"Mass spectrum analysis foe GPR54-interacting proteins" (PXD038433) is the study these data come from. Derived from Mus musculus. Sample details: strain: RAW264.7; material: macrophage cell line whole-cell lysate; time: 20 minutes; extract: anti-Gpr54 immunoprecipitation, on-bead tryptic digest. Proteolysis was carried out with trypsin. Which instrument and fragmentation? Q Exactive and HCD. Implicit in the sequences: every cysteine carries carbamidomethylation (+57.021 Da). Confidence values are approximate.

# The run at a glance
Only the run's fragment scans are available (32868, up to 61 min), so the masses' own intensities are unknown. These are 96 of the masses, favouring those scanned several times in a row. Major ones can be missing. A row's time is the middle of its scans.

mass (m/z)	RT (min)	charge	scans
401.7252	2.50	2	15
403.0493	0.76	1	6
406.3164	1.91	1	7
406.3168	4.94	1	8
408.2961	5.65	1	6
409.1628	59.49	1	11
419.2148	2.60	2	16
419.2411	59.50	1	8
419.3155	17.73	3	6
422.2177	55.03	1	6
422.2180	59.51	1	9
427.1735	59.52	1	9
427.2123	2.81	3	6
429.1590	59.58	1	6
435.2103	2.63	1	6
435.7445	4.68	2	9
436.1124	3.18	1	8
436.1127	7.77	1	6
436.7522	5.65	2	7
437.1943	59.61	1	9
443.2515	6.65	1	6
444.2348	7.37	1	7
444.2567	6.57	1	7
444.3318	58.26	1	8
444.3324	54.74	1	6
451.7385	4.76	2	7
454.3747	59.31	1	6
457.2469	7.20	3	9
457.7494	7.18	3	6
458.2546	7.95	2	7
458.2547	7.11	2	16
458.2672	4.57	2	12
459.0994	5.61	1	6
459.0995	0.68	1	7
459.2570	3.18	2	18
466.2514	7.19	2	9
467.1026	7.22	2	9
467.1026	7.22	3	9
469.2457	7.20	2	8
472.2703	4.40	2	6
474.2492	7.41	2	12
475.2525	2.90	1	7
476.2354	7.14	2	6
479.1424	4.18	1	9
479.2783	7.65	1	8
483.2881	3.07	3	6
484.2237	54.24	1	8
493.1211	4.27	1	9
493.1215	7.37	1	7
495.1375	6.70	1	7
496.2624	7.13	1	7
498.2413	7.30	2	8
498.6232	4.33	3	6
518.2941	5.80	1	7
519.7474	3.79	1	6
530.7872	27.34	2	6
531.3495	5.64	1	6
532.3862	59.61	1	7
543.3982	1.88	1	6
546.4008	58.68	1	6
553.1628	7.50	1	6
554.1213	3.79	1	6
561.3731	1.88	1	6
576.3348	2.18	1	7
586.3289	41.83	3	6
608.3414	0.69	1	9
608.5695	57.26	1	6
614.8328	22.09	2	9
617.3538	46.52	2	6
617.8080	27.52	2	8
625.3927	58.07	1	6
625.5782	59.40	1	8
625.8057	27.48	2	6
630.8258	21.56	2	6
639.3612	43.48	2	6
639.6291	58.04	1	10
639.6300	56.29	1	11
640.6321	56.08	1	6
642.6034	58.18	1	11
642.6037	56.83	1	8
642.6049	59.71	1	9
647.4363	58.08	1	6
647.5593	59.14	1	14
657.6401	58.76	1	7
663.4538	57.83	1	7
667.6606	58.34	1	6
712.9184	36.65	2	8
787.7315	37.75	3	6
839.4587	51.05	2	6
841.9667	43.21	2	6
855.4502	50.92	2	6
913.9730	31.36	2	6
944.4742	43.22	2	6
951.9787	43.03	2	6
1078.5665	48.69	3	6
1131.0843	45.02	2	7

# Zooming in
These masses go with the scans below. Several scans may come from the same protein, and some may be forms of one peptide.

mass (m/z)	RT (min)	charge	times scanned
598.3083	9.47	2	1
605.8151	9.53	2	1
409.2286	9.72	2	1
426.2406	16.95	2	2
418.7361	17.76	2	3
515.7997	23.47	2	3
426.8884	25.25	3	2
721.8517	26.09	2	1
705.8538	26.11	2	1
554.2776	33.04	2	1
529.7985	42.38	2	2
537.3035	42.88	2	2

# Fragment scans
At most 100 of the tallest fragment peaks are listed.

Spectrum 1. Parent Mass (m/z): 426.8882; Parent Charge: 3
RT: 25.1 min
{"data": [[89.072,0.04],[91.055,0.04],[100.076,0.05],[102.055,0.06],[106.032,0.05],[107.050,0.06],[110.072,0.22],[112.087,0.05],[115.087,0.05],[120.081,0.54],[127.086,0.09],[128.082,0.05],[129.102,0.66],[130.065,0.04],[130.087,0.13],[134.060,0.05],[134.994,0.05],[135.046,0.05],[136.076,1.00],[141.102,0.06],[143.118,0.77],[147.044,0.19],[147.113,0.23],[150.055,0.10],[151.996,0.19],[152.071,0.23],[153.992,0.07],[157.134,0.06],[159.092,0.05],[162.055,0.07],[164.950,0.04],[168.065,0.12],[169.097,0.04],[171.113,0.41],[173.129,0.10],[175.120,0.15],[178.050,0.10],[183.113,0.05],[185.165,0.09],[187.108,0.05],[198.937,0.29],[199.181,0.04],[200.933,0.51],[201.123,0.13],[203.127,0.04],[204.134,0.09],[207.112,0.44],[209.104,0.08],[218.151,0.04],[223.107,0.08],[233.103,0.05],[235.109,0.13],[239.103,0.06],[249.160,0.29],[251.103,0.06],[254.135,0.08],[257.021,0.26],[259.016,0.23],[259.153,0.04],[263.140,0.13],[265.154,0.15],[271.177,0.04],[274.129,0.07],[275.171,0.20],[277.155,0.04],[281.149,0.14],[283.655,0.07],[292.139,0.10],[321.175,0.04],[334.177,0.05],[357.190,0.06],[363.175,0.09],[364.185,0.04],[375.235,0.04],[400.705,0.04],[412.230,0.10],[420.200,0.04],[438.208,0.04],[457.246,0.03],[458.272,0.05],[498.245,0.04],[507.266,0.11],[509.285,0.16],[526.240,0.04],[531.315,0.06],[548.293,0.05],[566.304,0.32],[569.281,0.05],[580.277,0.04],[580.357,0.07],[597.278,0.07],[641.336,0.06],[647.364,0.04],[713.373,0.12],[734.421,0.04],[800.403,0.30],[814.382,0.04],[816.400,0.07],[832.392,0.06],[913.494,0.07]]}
Ranked matches: unidentified

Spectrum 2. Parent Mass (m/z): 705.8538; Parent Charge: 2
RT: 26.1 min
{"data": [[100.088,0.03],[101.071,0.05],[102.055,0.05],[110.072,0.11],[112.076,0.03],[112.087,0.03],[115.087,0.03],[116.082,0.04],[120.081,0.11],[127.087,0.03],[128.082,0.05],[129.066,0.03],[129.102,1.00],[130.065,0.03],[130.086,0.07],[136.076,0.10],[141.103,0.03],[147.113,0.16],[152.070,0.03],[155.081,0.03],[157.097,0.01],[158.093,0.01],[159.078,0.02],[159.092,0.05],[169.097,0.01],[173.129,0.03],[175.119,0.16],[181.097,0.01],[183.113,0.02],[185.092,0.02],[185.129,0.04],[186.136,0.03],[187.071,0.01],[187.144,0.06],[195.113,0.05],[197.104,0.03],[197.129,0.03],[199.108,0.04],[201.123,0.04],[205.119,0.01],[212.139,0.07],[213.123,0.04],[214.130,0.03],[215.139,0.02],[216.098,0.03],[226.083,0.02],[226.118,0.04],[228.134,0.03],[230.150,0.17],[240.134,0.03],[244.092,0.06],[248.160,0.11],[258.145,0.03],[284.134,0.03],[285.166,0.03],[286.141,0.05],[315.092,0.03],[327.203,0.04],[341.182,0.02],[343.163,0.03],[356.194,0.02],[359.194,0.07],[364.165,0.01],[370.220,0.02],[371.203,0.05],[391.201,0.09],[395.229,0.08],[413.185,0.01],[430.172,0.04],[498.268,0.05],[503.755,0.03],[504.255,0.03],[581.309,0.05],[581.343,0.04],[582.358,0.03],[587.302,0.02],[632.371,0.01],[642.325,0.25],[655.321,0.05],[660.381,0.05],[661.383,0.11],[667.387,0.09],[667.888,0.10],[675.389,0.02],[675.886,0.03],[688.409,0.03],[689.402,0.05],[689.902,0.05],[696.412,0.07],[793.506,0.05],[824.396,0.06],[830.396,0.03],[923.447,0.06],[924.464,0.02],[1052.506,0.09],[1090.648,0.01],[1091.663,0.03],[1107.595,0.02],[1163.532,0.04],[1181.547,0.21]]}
Ranked matches:
* TKEEVNEWFTK | very high
From: mRNA turnover protein 4 homolog (Mrto4, Q9D0I8)
Labelled peaks: y1-H2O (129.102), y9 (1181.547), b2 (230.150), y1 (147.113), y2 (248.160), F immonium (120.081), y8 (1052.506), y3 (395.229), b2-H2O (212.139), b3 (359.194), y1-NH3 (130.086), y6 (824.396), E immonium (102.055), y10^2+ (655.321), W immonium (159.092), y4 (581.309), b9 (1163.532), internal NEW (430.172), b2-NH3 (213.123), b7 (830.396), internal EVN (343.163), b5 (587.302), b3-H2O (341.182)

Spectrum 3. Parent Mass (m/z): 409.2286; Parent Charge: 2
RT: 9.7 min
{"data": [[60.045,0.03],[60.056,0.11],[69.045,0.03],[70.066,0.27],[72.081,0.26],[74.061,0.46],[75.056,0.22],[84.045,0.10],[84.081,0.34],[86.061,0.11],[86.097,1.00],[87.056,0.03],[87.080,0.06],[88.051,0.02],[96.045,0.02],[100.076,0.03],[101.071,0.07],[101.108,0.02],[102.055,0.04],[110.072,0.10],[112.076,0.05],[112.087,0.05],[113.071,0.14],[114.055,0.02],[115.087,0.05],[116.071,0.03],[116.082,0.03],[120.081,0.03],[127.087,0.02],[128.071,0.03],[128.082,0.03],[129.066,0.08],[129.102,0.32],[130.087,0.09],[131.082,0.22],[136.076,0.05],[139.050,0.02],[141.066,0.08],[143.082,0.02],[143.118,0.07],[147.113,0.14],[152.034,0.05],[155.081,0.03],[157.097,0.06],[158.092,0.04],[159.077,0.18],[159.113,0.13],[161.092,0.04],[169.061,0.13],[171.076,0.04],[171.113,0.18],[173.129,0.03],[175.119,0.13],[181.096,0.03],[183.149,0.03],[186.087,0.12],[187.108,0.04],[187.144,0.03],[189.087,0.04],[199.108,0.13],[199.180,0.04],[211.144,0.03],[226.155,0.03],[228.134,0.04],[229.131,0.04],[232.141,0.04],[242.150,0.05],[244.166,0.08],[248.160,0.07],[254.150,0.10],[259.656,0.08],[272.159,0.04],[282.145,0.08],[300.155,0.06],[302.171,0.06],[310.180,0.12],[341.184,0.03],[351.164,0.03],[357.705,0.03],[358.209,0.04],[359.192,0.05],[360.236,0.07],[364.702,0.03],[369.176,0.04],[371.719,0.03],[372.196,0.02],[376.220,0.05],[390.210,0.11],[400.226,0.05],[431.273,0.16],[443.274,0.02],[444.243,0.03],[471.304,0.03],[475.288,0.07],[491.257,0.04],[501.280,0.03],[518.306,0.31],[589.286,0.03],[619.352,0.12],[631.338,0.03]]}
Ranked matches:
* [Formyl]-GLTSAGRK | high
From: Large ribosomal subunit protein eL15 (Rpl15, Q9CZM2)
Labelled peaks: L/I immonium (86.097), T immonium (74.061), K-NH3 immonium (84.081), y1-H2O (129.102), y5 (518.306), a2 (171.113), y4 (431.273), y1 (147.113), b2 (199.108), y6 (619.352), y6^2+ (310.180), y1-NH3 (130.087), b3-H2O (282.145), y5^2+ (259.656), y3 (360.236), internal LTS (302.171), b3 (300.155), precursor-H2O^2+ (400.226), R-NH3 immonium (112.087), y7-NH3^2+ (358.209), a3 (272.159), b4-H2O (369.176), S immonium (60.045), b2-H2O (181.096), y5-NH3 (501.280), K immonium (101.108), internal SAGR (372.196)

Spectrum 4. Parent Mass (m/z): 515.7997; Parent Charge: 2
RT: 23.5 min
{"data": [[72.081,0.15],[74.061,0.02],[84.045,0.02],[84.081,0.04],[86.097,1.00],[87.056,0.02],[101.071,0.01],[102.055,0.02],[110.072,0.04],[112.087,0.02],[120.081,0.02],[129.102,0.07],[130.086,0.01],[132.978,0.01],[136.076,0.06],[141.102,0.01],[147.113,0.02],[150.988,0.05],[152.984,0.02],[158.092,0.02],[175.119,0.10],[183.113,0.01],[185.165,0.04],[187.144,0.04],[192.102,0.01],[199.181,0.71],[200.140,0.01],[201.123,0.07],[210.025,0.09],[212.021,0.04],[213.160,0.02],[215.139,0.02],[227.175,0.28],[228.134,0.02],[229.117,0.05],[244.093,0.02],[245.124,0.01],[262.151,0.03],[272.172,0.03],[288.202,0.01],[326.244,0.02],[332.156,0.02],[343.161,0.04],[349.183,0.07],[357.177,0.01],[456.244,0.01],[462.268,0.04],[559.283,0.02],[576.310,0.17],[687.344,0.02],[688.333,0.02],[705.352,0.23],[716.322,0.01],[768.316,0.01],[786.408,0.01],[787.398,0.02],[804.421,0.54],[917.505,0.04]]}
Ranked matches:
* LIVENLSSR | very high
From: Serine/arginine-rich splicing factor 6 (Srsf6, Q3TWW8) (or a close relative)
Labelled peaks: L/I immonium (86.097), a2 (199.181), y7 (804.421), b2 (227.175), y6 (705.352), y5 (576.310), V immonium (72.081), y1 (175.119), y3 (349.183), internal LS (201.123), internal VE (229.117), internal IV-CO (185.165), internal VEN (343.161), y4 (462.268), y8 (917.505), y2 (262.151), y6-H2O (687.344), E immonium (102.055), y6-NH3 (688.333), y7-NH3 (787.398), y1-NH3 (158.092), E-H2O immonium (84.045), y5-NH3 (559.283), internal NL (228.134), R-NH3 immonium (112.087), internal IV (213.160), y3-NH3 (332.156), b3 (326.244), N immonium (87.056), internal EN (244.093), y7-H2O (786.408), internal NL-CO (200.140), internal LS-H2O (183.113), internal ENL (357.177), internal IVEN (456.244), y2-NH3 (245.124)

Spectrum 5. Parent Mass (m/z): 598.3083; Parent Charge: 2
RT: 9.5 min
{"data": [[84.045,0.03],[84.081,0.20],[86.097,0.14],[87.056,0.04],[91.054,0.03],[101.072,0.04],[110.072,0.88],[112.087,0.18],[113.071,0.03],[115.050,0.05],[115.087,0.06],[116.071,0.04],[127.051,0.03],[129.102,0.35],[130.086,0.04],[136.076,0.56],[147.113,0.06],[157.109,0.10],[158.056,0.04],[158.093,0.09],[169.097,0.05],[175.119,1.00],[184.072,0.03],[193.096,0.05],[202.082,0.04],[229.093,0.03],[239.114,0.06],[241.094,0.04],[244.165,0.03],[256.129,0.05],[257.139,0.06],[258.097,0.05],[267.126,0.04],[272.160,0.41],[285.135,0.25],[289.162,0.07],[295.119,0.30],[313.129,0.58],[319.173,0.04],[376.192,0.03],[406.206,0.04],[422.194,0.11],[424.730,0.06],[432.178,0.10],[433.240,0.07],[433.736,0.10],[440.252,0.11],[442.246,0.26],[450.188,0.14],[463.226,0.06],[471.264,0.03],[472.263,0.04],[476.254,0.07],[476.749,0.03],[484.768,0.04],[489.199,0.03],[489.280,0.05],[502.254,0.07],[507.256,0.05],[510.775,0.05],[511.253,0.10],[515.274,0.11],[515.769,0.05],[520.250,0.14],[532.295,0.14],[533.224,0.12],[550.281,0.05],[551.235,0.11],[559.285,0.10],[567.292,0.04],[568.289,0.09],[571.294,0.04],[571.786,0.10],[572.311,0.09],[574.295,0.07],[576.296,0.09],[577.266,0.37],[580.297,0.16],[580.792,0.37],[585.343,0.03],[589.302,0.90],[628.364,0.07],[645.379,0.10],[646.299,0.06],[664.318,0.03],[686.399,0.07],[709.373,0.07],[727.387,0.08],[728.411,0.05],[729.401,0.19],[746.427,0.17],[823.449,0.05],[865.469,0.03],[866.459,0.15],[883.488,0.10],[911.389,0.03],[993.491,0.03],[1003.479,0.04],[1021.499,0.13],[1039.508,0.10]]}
Ranked matches:
* [Formyl]-FHHTIGGSRR | moderate
From: Large ribosomal subunit protein eL15 (Rpl15, Q9CZM2), if the peptide is right
Labelled peaks: y1 (175.119), precursor-H2O^2+ (589.302), H immonium (110.072), b2 (313.129), internal TIG (272.160), b2-H2O (295.119), y8^2+ (442.246), a2 (285.135), y7-NH3 (729.401), R-NH3 immonium (112.087), y7 (746.427), y8-NH3 (866.459), L/I immonium (86.097), y5 (532.295), b3 (450.188), b9 (1021.499), b4-H2O (533.224), a3 (422.194), b4 (551.235), y5-NH3 (515.274), y1-H2O (157.109), y6 (645.379), b3-H2O (432.178), b9^2+ (511.253), y8 (883.488), y8-NH3^2+ (433.736), y1-NH3 (158.093), y8-H2O^2+ (433.240), internal HT (239.114), internal GG (115.050), y9^2+ (510.775), y7-H2O (728.411), internal GGS (202.082), b9-H2O (1003.479), internal GG-CO (87.056), internal GGS-H2O (184.072), y8-H2O (865.469), b5 (664.318)

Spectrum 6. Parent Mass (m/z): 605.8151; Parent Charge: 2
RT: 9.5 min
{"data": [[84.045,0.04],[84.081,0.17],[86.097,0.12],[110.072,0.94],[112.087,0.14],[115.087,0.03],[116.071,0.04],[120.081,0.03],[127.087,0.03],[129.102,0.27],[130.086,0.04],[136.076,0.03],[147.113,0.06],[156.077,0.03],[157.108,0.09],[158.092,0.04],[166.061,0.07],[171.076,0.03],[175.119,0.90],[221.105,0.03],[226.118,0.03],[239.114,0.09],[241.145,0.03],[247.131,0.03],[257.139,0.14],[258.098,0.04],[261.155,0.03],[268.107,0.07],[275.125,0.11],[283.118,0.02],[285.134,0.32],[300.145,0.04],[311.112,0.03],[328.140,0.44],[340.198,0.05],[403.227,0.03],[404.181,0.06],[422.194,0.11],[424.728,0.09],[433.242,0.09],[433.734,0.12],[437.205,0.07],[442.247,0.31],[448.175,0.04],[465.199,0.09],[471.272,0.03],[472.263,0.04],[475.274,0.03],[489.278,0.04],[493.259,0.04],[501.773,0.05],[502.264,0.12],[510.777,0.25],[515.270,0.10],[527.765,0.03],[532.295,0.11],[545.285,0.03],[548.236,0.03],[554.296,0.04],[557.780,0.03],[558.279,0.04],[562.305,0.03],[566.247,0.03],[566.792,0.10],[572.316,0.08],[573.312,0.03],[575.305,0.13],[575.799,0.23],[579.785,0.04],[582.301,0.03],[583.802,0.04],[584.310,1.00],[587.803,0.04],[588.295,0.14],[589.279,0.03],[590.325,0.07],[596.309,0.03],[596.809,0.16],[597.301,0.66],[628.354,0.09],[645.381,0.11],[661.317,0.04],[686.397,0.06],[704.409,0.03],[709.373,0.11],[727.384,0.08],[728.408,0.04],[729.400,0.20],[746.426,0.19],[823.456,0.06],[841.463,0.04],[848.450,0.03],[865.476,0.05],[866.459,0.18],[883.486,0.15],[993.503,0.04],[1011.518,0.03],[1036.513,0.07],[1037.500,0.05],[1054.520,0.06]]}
Ranked matches:
* [Carbamyl]-FHHTIGGSRR | high
From: Large ribosomal subunit protein eL15 (Rpl15, Q9CZM2)
Labelled peaks: H immonium (110.072), y1 (175.119), precursor-NH3^2+ (597.301), b2 (328.140), y8^2+ (442.247), y9^2+ (510.777), y7-NH3 (729.400), y7 (746.426), y8-NH3 (866.459), precursor-H2O^2+ (596.809), y8 (883.486), R-NH3 immonium (112.087), y9-NH3^2+ (502.264), y8-NH3^2+ (433.734), L/I immonium (86.097), internal HH (275.125), y6 (645.381), y5 (532.295), y5-NH3 (515.270), internal HT (239.114), y8-H2O^2+ (433.242), y1-H2O (157.108), b3 (465.199), y6-NH3 (628.354), b9 (1036.513), a3 (437.205), y9-H2O^2+ (501.773), y8-H2O (865.476), y1-NH3 (158.092), b5-H2O (661.317), a2 (300.145), F immonium (120.081), internal HH-CO (247.131), b4-H2O (548.236), b4 (566.247), y4 (475.274), internal HT-H2O (221.105)

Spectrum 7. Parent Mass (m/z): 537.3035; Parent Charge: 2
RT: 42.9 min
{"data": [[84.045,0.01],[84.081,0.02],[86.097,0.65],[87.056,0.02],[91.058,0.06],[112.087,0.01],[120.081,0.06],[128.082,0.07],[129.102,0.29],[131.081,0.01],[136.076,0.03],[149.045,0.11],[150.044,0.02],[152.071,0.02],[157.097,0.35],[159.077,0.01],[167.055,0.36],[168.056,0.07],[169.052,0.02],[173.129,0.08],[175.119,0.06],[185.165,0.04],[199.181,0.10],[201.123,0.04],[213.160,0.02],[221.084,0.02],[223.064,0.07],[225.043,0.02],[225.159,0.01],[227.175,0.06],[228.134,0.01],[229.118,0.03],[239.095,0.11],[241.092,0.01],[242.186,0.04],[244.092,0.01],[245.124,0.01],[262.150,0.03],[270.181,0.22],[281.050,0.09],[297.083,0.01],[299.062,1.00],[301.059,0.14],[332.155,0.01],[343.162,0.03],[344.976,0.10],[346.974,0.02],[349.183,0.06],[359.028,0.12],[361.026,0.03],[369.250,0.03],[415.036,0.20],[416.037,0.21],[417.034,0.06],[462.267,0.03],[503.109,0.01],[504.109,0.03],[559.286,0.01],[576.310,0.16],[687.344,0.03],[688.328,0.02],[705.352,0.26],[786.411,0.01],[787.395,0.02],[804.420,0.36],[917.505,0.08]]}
Compared with scan 4, the neutral mass is about 43.01 Da heavier. The peaks in common include that scan's y1, y2, y3, y4, y5, y6, y7 and y8. Moved by the same mass: that scan's b2 to 270.181, b3 to 369.250.
Ranked matches:
* [Carbamyl]-LIVENLSSR | high
From: Serine/arginine-rich splicing factor 6 (Srsf6, Q3TWW8) (or a close relative)
Labelled peaks: L/I immonium (86.097), y7 (804.420), b1 (157.097), a1 (129.102), y6 (705.352), b2 (270.181), y5 (576.310), y8 (917.505), internal LS-CO (173.129), y3 (349.183), y1 (175.119), internal IV-CO (185.165), internal LS (201.123), a2 (242.186), y4 (462.267), y2 (262.150), internal VE (229.118), internal VEN (343.162), y6-H2O (687.344), b3 (369.250), N immonium (87.056), y6-NH3 (688.328), internal IV (213.160), y7-NH3 (787.395), y5-NH3 (559.286), y3-NH3 (332.155), y7-H2O (786.411), E-H2O immonium (84.045), y2-NH3 (245.124), R-NH3 immonium (112.087), internal EN (244.092), internal NL (228.134)

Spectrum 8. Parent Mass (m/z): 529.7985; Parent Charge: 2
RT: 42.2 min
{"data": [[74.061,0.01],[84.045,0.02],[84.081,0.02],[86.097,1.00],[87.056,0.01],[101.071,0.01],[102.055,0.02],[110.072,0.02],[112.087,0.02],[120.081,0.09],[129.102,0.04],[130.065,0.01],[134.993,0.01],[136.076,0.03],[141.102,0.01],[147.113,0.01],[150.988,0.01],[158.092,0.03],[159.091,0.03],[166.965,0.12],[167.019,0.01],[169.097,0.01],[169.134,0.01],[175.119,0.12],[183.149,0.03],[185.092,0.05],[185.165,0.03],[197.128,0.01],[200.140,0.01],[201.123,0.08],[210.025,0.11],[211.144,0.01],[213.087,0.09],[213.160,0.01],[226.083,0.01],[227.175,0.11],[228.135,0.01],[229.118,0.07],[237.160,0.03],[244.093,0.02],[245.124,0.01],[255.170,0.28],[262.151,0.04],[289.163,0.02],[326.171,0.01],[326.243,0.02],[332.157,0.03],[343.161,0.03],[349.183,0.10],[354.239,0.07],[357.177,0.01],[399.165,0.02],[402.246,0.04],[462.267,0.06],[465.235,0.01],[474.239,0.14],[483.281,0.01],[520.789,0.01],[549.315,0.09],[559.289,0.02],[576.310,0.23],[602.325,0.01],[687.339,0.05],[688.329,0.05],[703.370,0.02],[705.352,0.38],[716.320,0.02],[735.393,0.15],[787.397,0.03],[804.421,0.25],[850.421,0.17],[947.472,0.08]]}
Relative to scan 4, the neutral mass is about 28.00 Da heavier. The peaks in common include that scan's y1, y2, y3, y4, y5, y6 and y7. Shifted by that mass: scan 4's b2 to 255.170, b3 to 354.239.
Ranked matches:
* [Formyl]-LIVENLSSR | high
From: Serine/arginine-rich splicing factor 6 (Srsf6, Q3TWW8) (or a close relative)
Labelled peaks: L/I immonium (86.097), y6 (705.352), b2 (255.170), y7 (804.421), y5 (576.310), y1 (175.119), a2 (227.175), y3 (349.183), internal LS (201.123), internal VE (229.118), b3 (354.239), y4 (462.267), y6-H2O (687.339), y6-NH3 (688.329), y2 (262.151), internal VEN (343.161), b2-H2O (237.160), y1-NH3 (158.092), y3-NH3 (332.157), y7-NH3 (787.397), internal IV-CO (185.165), E-H2O immonium (84.045), internal EN (244.093), y5-NH3 (559.289), E immonium (102.055), a3 (326.243), R-NH3 immonium (112.087), y2-NH3 (245.124), internal NL (228.135), precursor-H2O^2+ (520.789), internal EN-H2O (226.083), internal ENL (357.177), internal NL-CO (200.140), b4 (483.281), internal IV (213.160), N immonium (87.056)

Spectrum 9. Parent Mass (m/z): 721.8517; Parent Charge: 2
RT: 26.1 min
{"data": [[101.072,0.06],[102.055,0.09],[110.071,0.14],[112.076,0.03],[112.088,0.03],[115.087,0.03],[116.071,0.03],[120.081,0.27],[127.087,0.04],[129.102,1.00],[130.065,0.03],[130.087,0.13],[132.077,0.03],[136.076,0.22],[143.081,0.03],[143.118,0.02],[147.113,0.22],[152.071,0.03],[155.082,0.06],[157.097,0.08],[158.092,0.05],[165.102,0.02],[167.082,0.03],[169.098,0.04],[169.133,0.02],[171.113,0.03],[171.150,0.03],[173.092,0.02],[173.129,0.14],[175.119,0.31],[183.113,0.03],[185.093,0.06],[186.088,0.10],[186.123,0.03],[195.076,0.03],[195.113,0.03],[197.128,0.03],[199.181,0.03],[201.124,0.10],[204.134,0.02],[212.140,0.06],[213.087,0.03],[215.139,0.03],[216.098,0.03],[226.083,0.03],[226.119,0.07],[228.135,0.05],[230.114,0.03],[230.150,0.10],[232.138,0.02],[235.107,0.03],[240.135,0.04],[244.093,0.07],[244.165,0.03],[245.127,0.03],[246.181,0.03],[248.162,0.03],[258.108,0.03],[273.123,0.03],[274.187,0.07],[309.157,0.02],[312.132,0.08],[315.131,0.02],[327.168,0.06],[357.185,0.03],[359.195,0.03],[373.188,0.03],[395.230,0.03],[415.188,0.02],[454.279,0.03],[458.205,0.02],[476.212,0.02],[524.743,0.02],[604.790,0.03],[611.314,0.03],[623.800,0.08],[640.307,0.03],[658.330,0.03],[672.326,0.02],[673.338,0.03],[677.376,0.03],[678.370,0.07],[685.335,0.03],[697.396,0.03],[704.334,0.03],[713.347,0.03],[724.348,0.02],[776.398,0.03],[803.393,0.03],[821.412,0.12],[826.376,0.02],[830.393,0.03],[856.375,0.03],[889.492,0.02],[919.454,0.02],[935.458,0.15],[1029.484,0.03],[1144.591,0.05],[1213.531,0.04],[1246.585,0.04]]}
Ranked matches:
* TKEEVNEW[Dioxidation]FTK | low
From: mRNA turnover protein 4 homolog (Mrto4, Q9D0I8), if the peptide is right
Labelled peaks: y1-H2O (129.102), F immonium (120.081), y1 (147.113), y1-NH3 (130.087), b2 (230.150), E immonium (102.055), b2-H2O (212.140), y9 (1213.531), y2 (248.162), y3 (395.230), y6 (856.375), b3 (359.195), b7 (830.393), b8^2+ (524.743)

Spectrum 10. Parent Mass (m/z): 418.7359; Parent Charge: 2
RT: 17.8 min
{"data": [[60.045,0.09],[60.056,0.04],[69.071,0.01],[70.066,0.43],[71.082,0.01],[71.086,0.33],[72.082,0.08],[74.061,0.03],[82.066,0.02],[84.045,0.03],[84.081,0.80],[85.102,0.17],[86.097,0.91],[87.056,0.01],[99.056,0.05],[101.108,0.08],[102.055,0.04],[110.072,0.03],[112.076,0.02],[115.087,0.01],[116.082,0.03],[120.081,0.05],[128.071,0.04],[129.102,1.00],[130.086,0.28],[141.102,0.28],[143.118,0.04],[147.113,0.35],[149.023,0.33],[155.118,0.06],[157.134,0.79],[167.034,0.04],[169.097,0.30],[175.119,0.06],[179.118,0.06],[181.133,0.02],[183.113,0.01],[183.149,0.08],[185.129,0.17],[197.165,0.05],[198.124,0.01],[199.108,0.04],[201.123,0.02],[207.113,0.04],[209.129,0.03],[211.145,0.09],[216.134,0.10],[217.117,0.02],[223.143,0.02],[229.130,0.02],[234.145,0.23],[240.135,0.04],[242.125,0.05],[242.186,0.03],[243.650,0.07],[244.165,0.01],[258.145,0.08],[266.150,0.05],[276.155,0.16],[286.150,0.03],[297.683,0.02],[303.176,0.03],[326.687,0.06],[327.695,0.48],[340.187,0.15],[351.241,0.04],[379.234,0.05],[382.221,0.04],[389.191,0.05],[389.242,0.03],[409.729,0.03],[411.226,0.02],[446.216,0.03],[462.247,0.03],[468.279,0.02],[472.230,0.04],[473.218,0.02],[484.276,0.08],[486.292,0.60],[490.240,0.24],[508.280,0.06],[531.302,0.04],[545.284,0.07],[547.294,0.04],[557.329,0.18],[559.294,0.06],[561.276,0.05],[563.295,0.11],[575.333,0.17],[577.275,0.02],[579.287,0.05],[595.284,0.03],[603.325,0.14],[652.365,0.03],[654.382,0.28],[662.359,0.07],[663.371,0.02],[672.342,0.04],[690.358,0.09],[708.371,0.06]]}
Ranked matches:
* [Formyl]-GRFTISK | low
Labelled peaks: y1-H2O (129.102), L/I immonium (86.097), K-NH3 immonium (84.081), y1 (147.113), y1-NH3 (130.086), b4 (490.240), y2 (234.145), a5 (575.333), b5 (603.325), y2-H2O (216.134), S immonium (60.045), b6 (690.358), K immonium (101.108), a6 (662.359), F immonium (120.081), b2 (242.125), b3 (389.191), b4-H2O (472.230), b6-H2O (672.342), T immonium (74.061), a4 (462.247), precursor-H2O^2+ (409.729), b4-NH3 (473.218), y2-NH3 (217.117)

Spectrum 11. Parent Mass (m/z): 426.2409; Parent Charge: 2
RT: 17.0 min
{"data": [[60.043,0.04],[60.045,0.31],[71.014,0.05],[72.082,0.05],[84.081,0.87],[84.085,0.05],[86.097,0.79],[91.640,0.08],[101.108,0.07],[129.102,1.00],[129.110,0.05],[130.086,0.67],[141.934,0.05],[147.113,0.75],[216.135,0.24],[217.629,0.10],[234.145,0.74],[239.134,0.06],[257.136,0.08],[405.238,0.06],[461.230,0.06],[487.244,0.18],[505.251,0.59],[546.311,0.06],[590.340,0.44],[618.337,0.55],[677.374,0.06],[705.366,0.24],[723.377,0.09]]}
Ranked matches:
* [Carbamyl]-GRFTISK | high
Labelled peaks: y1-H2O (129.102), K-NH3 immonium (84.081), L/I immonium (86.097), y1 (147.113), y2 (234.145), y1-NH3 (130.086), b4 (505.251), b5 (618.337), a5 (590.340), S immonium (60.045), b6 (705.366), y2-H2O (216.135), b4-H2O (487.244), b2 (257.136), K immonium (101.108), a6 (677.374)

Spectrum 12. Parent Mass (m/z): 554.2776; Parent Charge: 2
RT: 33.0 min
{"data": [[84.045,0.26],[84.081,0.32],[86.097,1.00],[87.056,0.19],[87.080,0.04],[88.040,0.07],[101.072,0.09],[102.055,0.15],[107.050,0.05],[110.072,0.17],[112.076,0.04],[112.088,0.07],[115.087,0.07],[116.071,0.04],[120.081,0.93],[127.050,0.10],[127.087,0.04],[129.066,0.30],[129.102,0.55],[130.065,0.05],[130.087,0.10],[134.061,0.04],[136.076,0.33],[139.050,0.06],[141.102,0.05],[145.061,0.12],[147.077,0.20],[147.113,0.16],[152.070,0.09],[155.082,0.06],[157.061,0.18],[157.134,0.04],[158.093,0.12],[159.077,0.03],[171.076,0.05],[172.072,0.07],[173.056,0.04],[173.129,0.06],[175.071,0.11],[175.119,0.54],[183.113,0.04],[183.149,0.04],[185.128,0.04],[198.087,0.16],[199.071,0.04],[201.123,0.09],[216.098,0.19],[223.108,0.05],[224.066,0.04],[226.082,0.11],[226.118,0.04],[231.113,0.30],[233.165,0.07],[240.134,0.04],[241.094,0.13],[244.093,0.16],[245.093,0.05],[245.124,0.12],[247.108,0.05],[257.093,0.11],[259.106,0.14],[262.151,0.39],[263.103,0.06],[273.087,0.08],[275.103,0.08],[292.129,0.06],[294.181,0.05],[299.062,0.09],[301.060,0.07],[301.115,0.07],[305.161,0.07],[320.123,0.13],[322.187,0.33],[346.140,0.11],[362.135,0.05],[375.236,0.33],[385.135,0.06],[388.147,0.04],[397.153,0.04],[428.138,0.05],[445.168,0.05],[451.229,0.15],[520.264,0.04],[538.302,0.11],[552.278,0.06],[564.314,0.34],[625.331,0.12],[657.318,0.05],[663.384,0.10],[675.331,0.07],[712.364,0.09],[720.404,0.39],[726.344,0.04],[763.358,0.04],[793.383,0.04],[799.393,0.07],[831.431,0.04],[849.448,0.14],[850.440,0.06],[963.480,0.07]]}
Ranked matches:
* [Carbamyl]-TNEGVIEFR | high
From: Serine/arginine-rich splicing factor 6 (Srsf6, Q3TWW8)
Labelled peaks: L/I immonium (86.097), F immonium (120.081), y1 (175.119), y6 (720.404), y4 (564.314), y2 (322.187), E-H2O immonium (84.045), N immonium (87.056), E immonium (102.055), y3 (451.229), b2 (259.106), y7 (849.448), b2-H2O (241.094), y1-NH3 (158.093), b1 (145.061), y5 (663.384), y2-NH3 (305.161), R-NH3 immonium (112.088), internal NEG (301.115), y8 (963.480), b4-NH3 (428.138), b6 (657.318), b4 (445.168), y7-H2O (831.431), b3 (388.147)

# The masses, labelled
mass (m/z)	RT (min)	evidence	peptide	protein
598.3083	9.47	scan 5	[Formyl]-FHHTIGGSRR (uncertain)	Rpl15, if the peptide is right
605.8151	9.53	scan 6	[Carbamyl]-FHHTIGGSRR	Rpl15
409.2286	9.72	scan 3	[Formyl]-GLTSAGRK	Rpl15
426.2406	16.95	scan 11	[Carbamyl]-GRFTISK	-
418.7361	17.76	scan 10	[Formyl]-GRFTISK (uncertain)	-
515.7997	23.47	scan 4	LIVENLSSR	Srsf6 (or a close relative)
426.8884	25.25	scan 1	unknown	-
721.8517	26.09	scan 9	TKEEVNEW[Dioxidation]FTK (only a guess)	Mrto4, if the peptide is right
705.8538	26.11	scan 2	TKEEVNEWFTK	Mrto4
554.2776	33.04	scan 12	[Carbamyl]-TNEGVIEFR	Srsf6
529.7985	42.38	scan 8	[Formyl]-LIVENLSSR	Srsf6 (or a close relative)
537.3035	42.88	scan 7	[Carbamyl]-LIVENLSSR	Srsf6 (or a close relative)

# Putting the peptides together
- Scans 3 and 6: 2 peptides of Large ribosomal subunit protein eL15 (Rpl15, Q9CZM2). These scans cover residues 163-170 and 180-189 of its 204 residues. Scan 5 may belong here too.
- Scans 4, 7, 8 and 12: 2 peptides of Serine/arginine-rich splicing factor 6 (Srsf6, Q3TWW8). These scans cover residues 112-120 and 146-154 of its 339 residues. 1 of the peptides could also come from a close relative.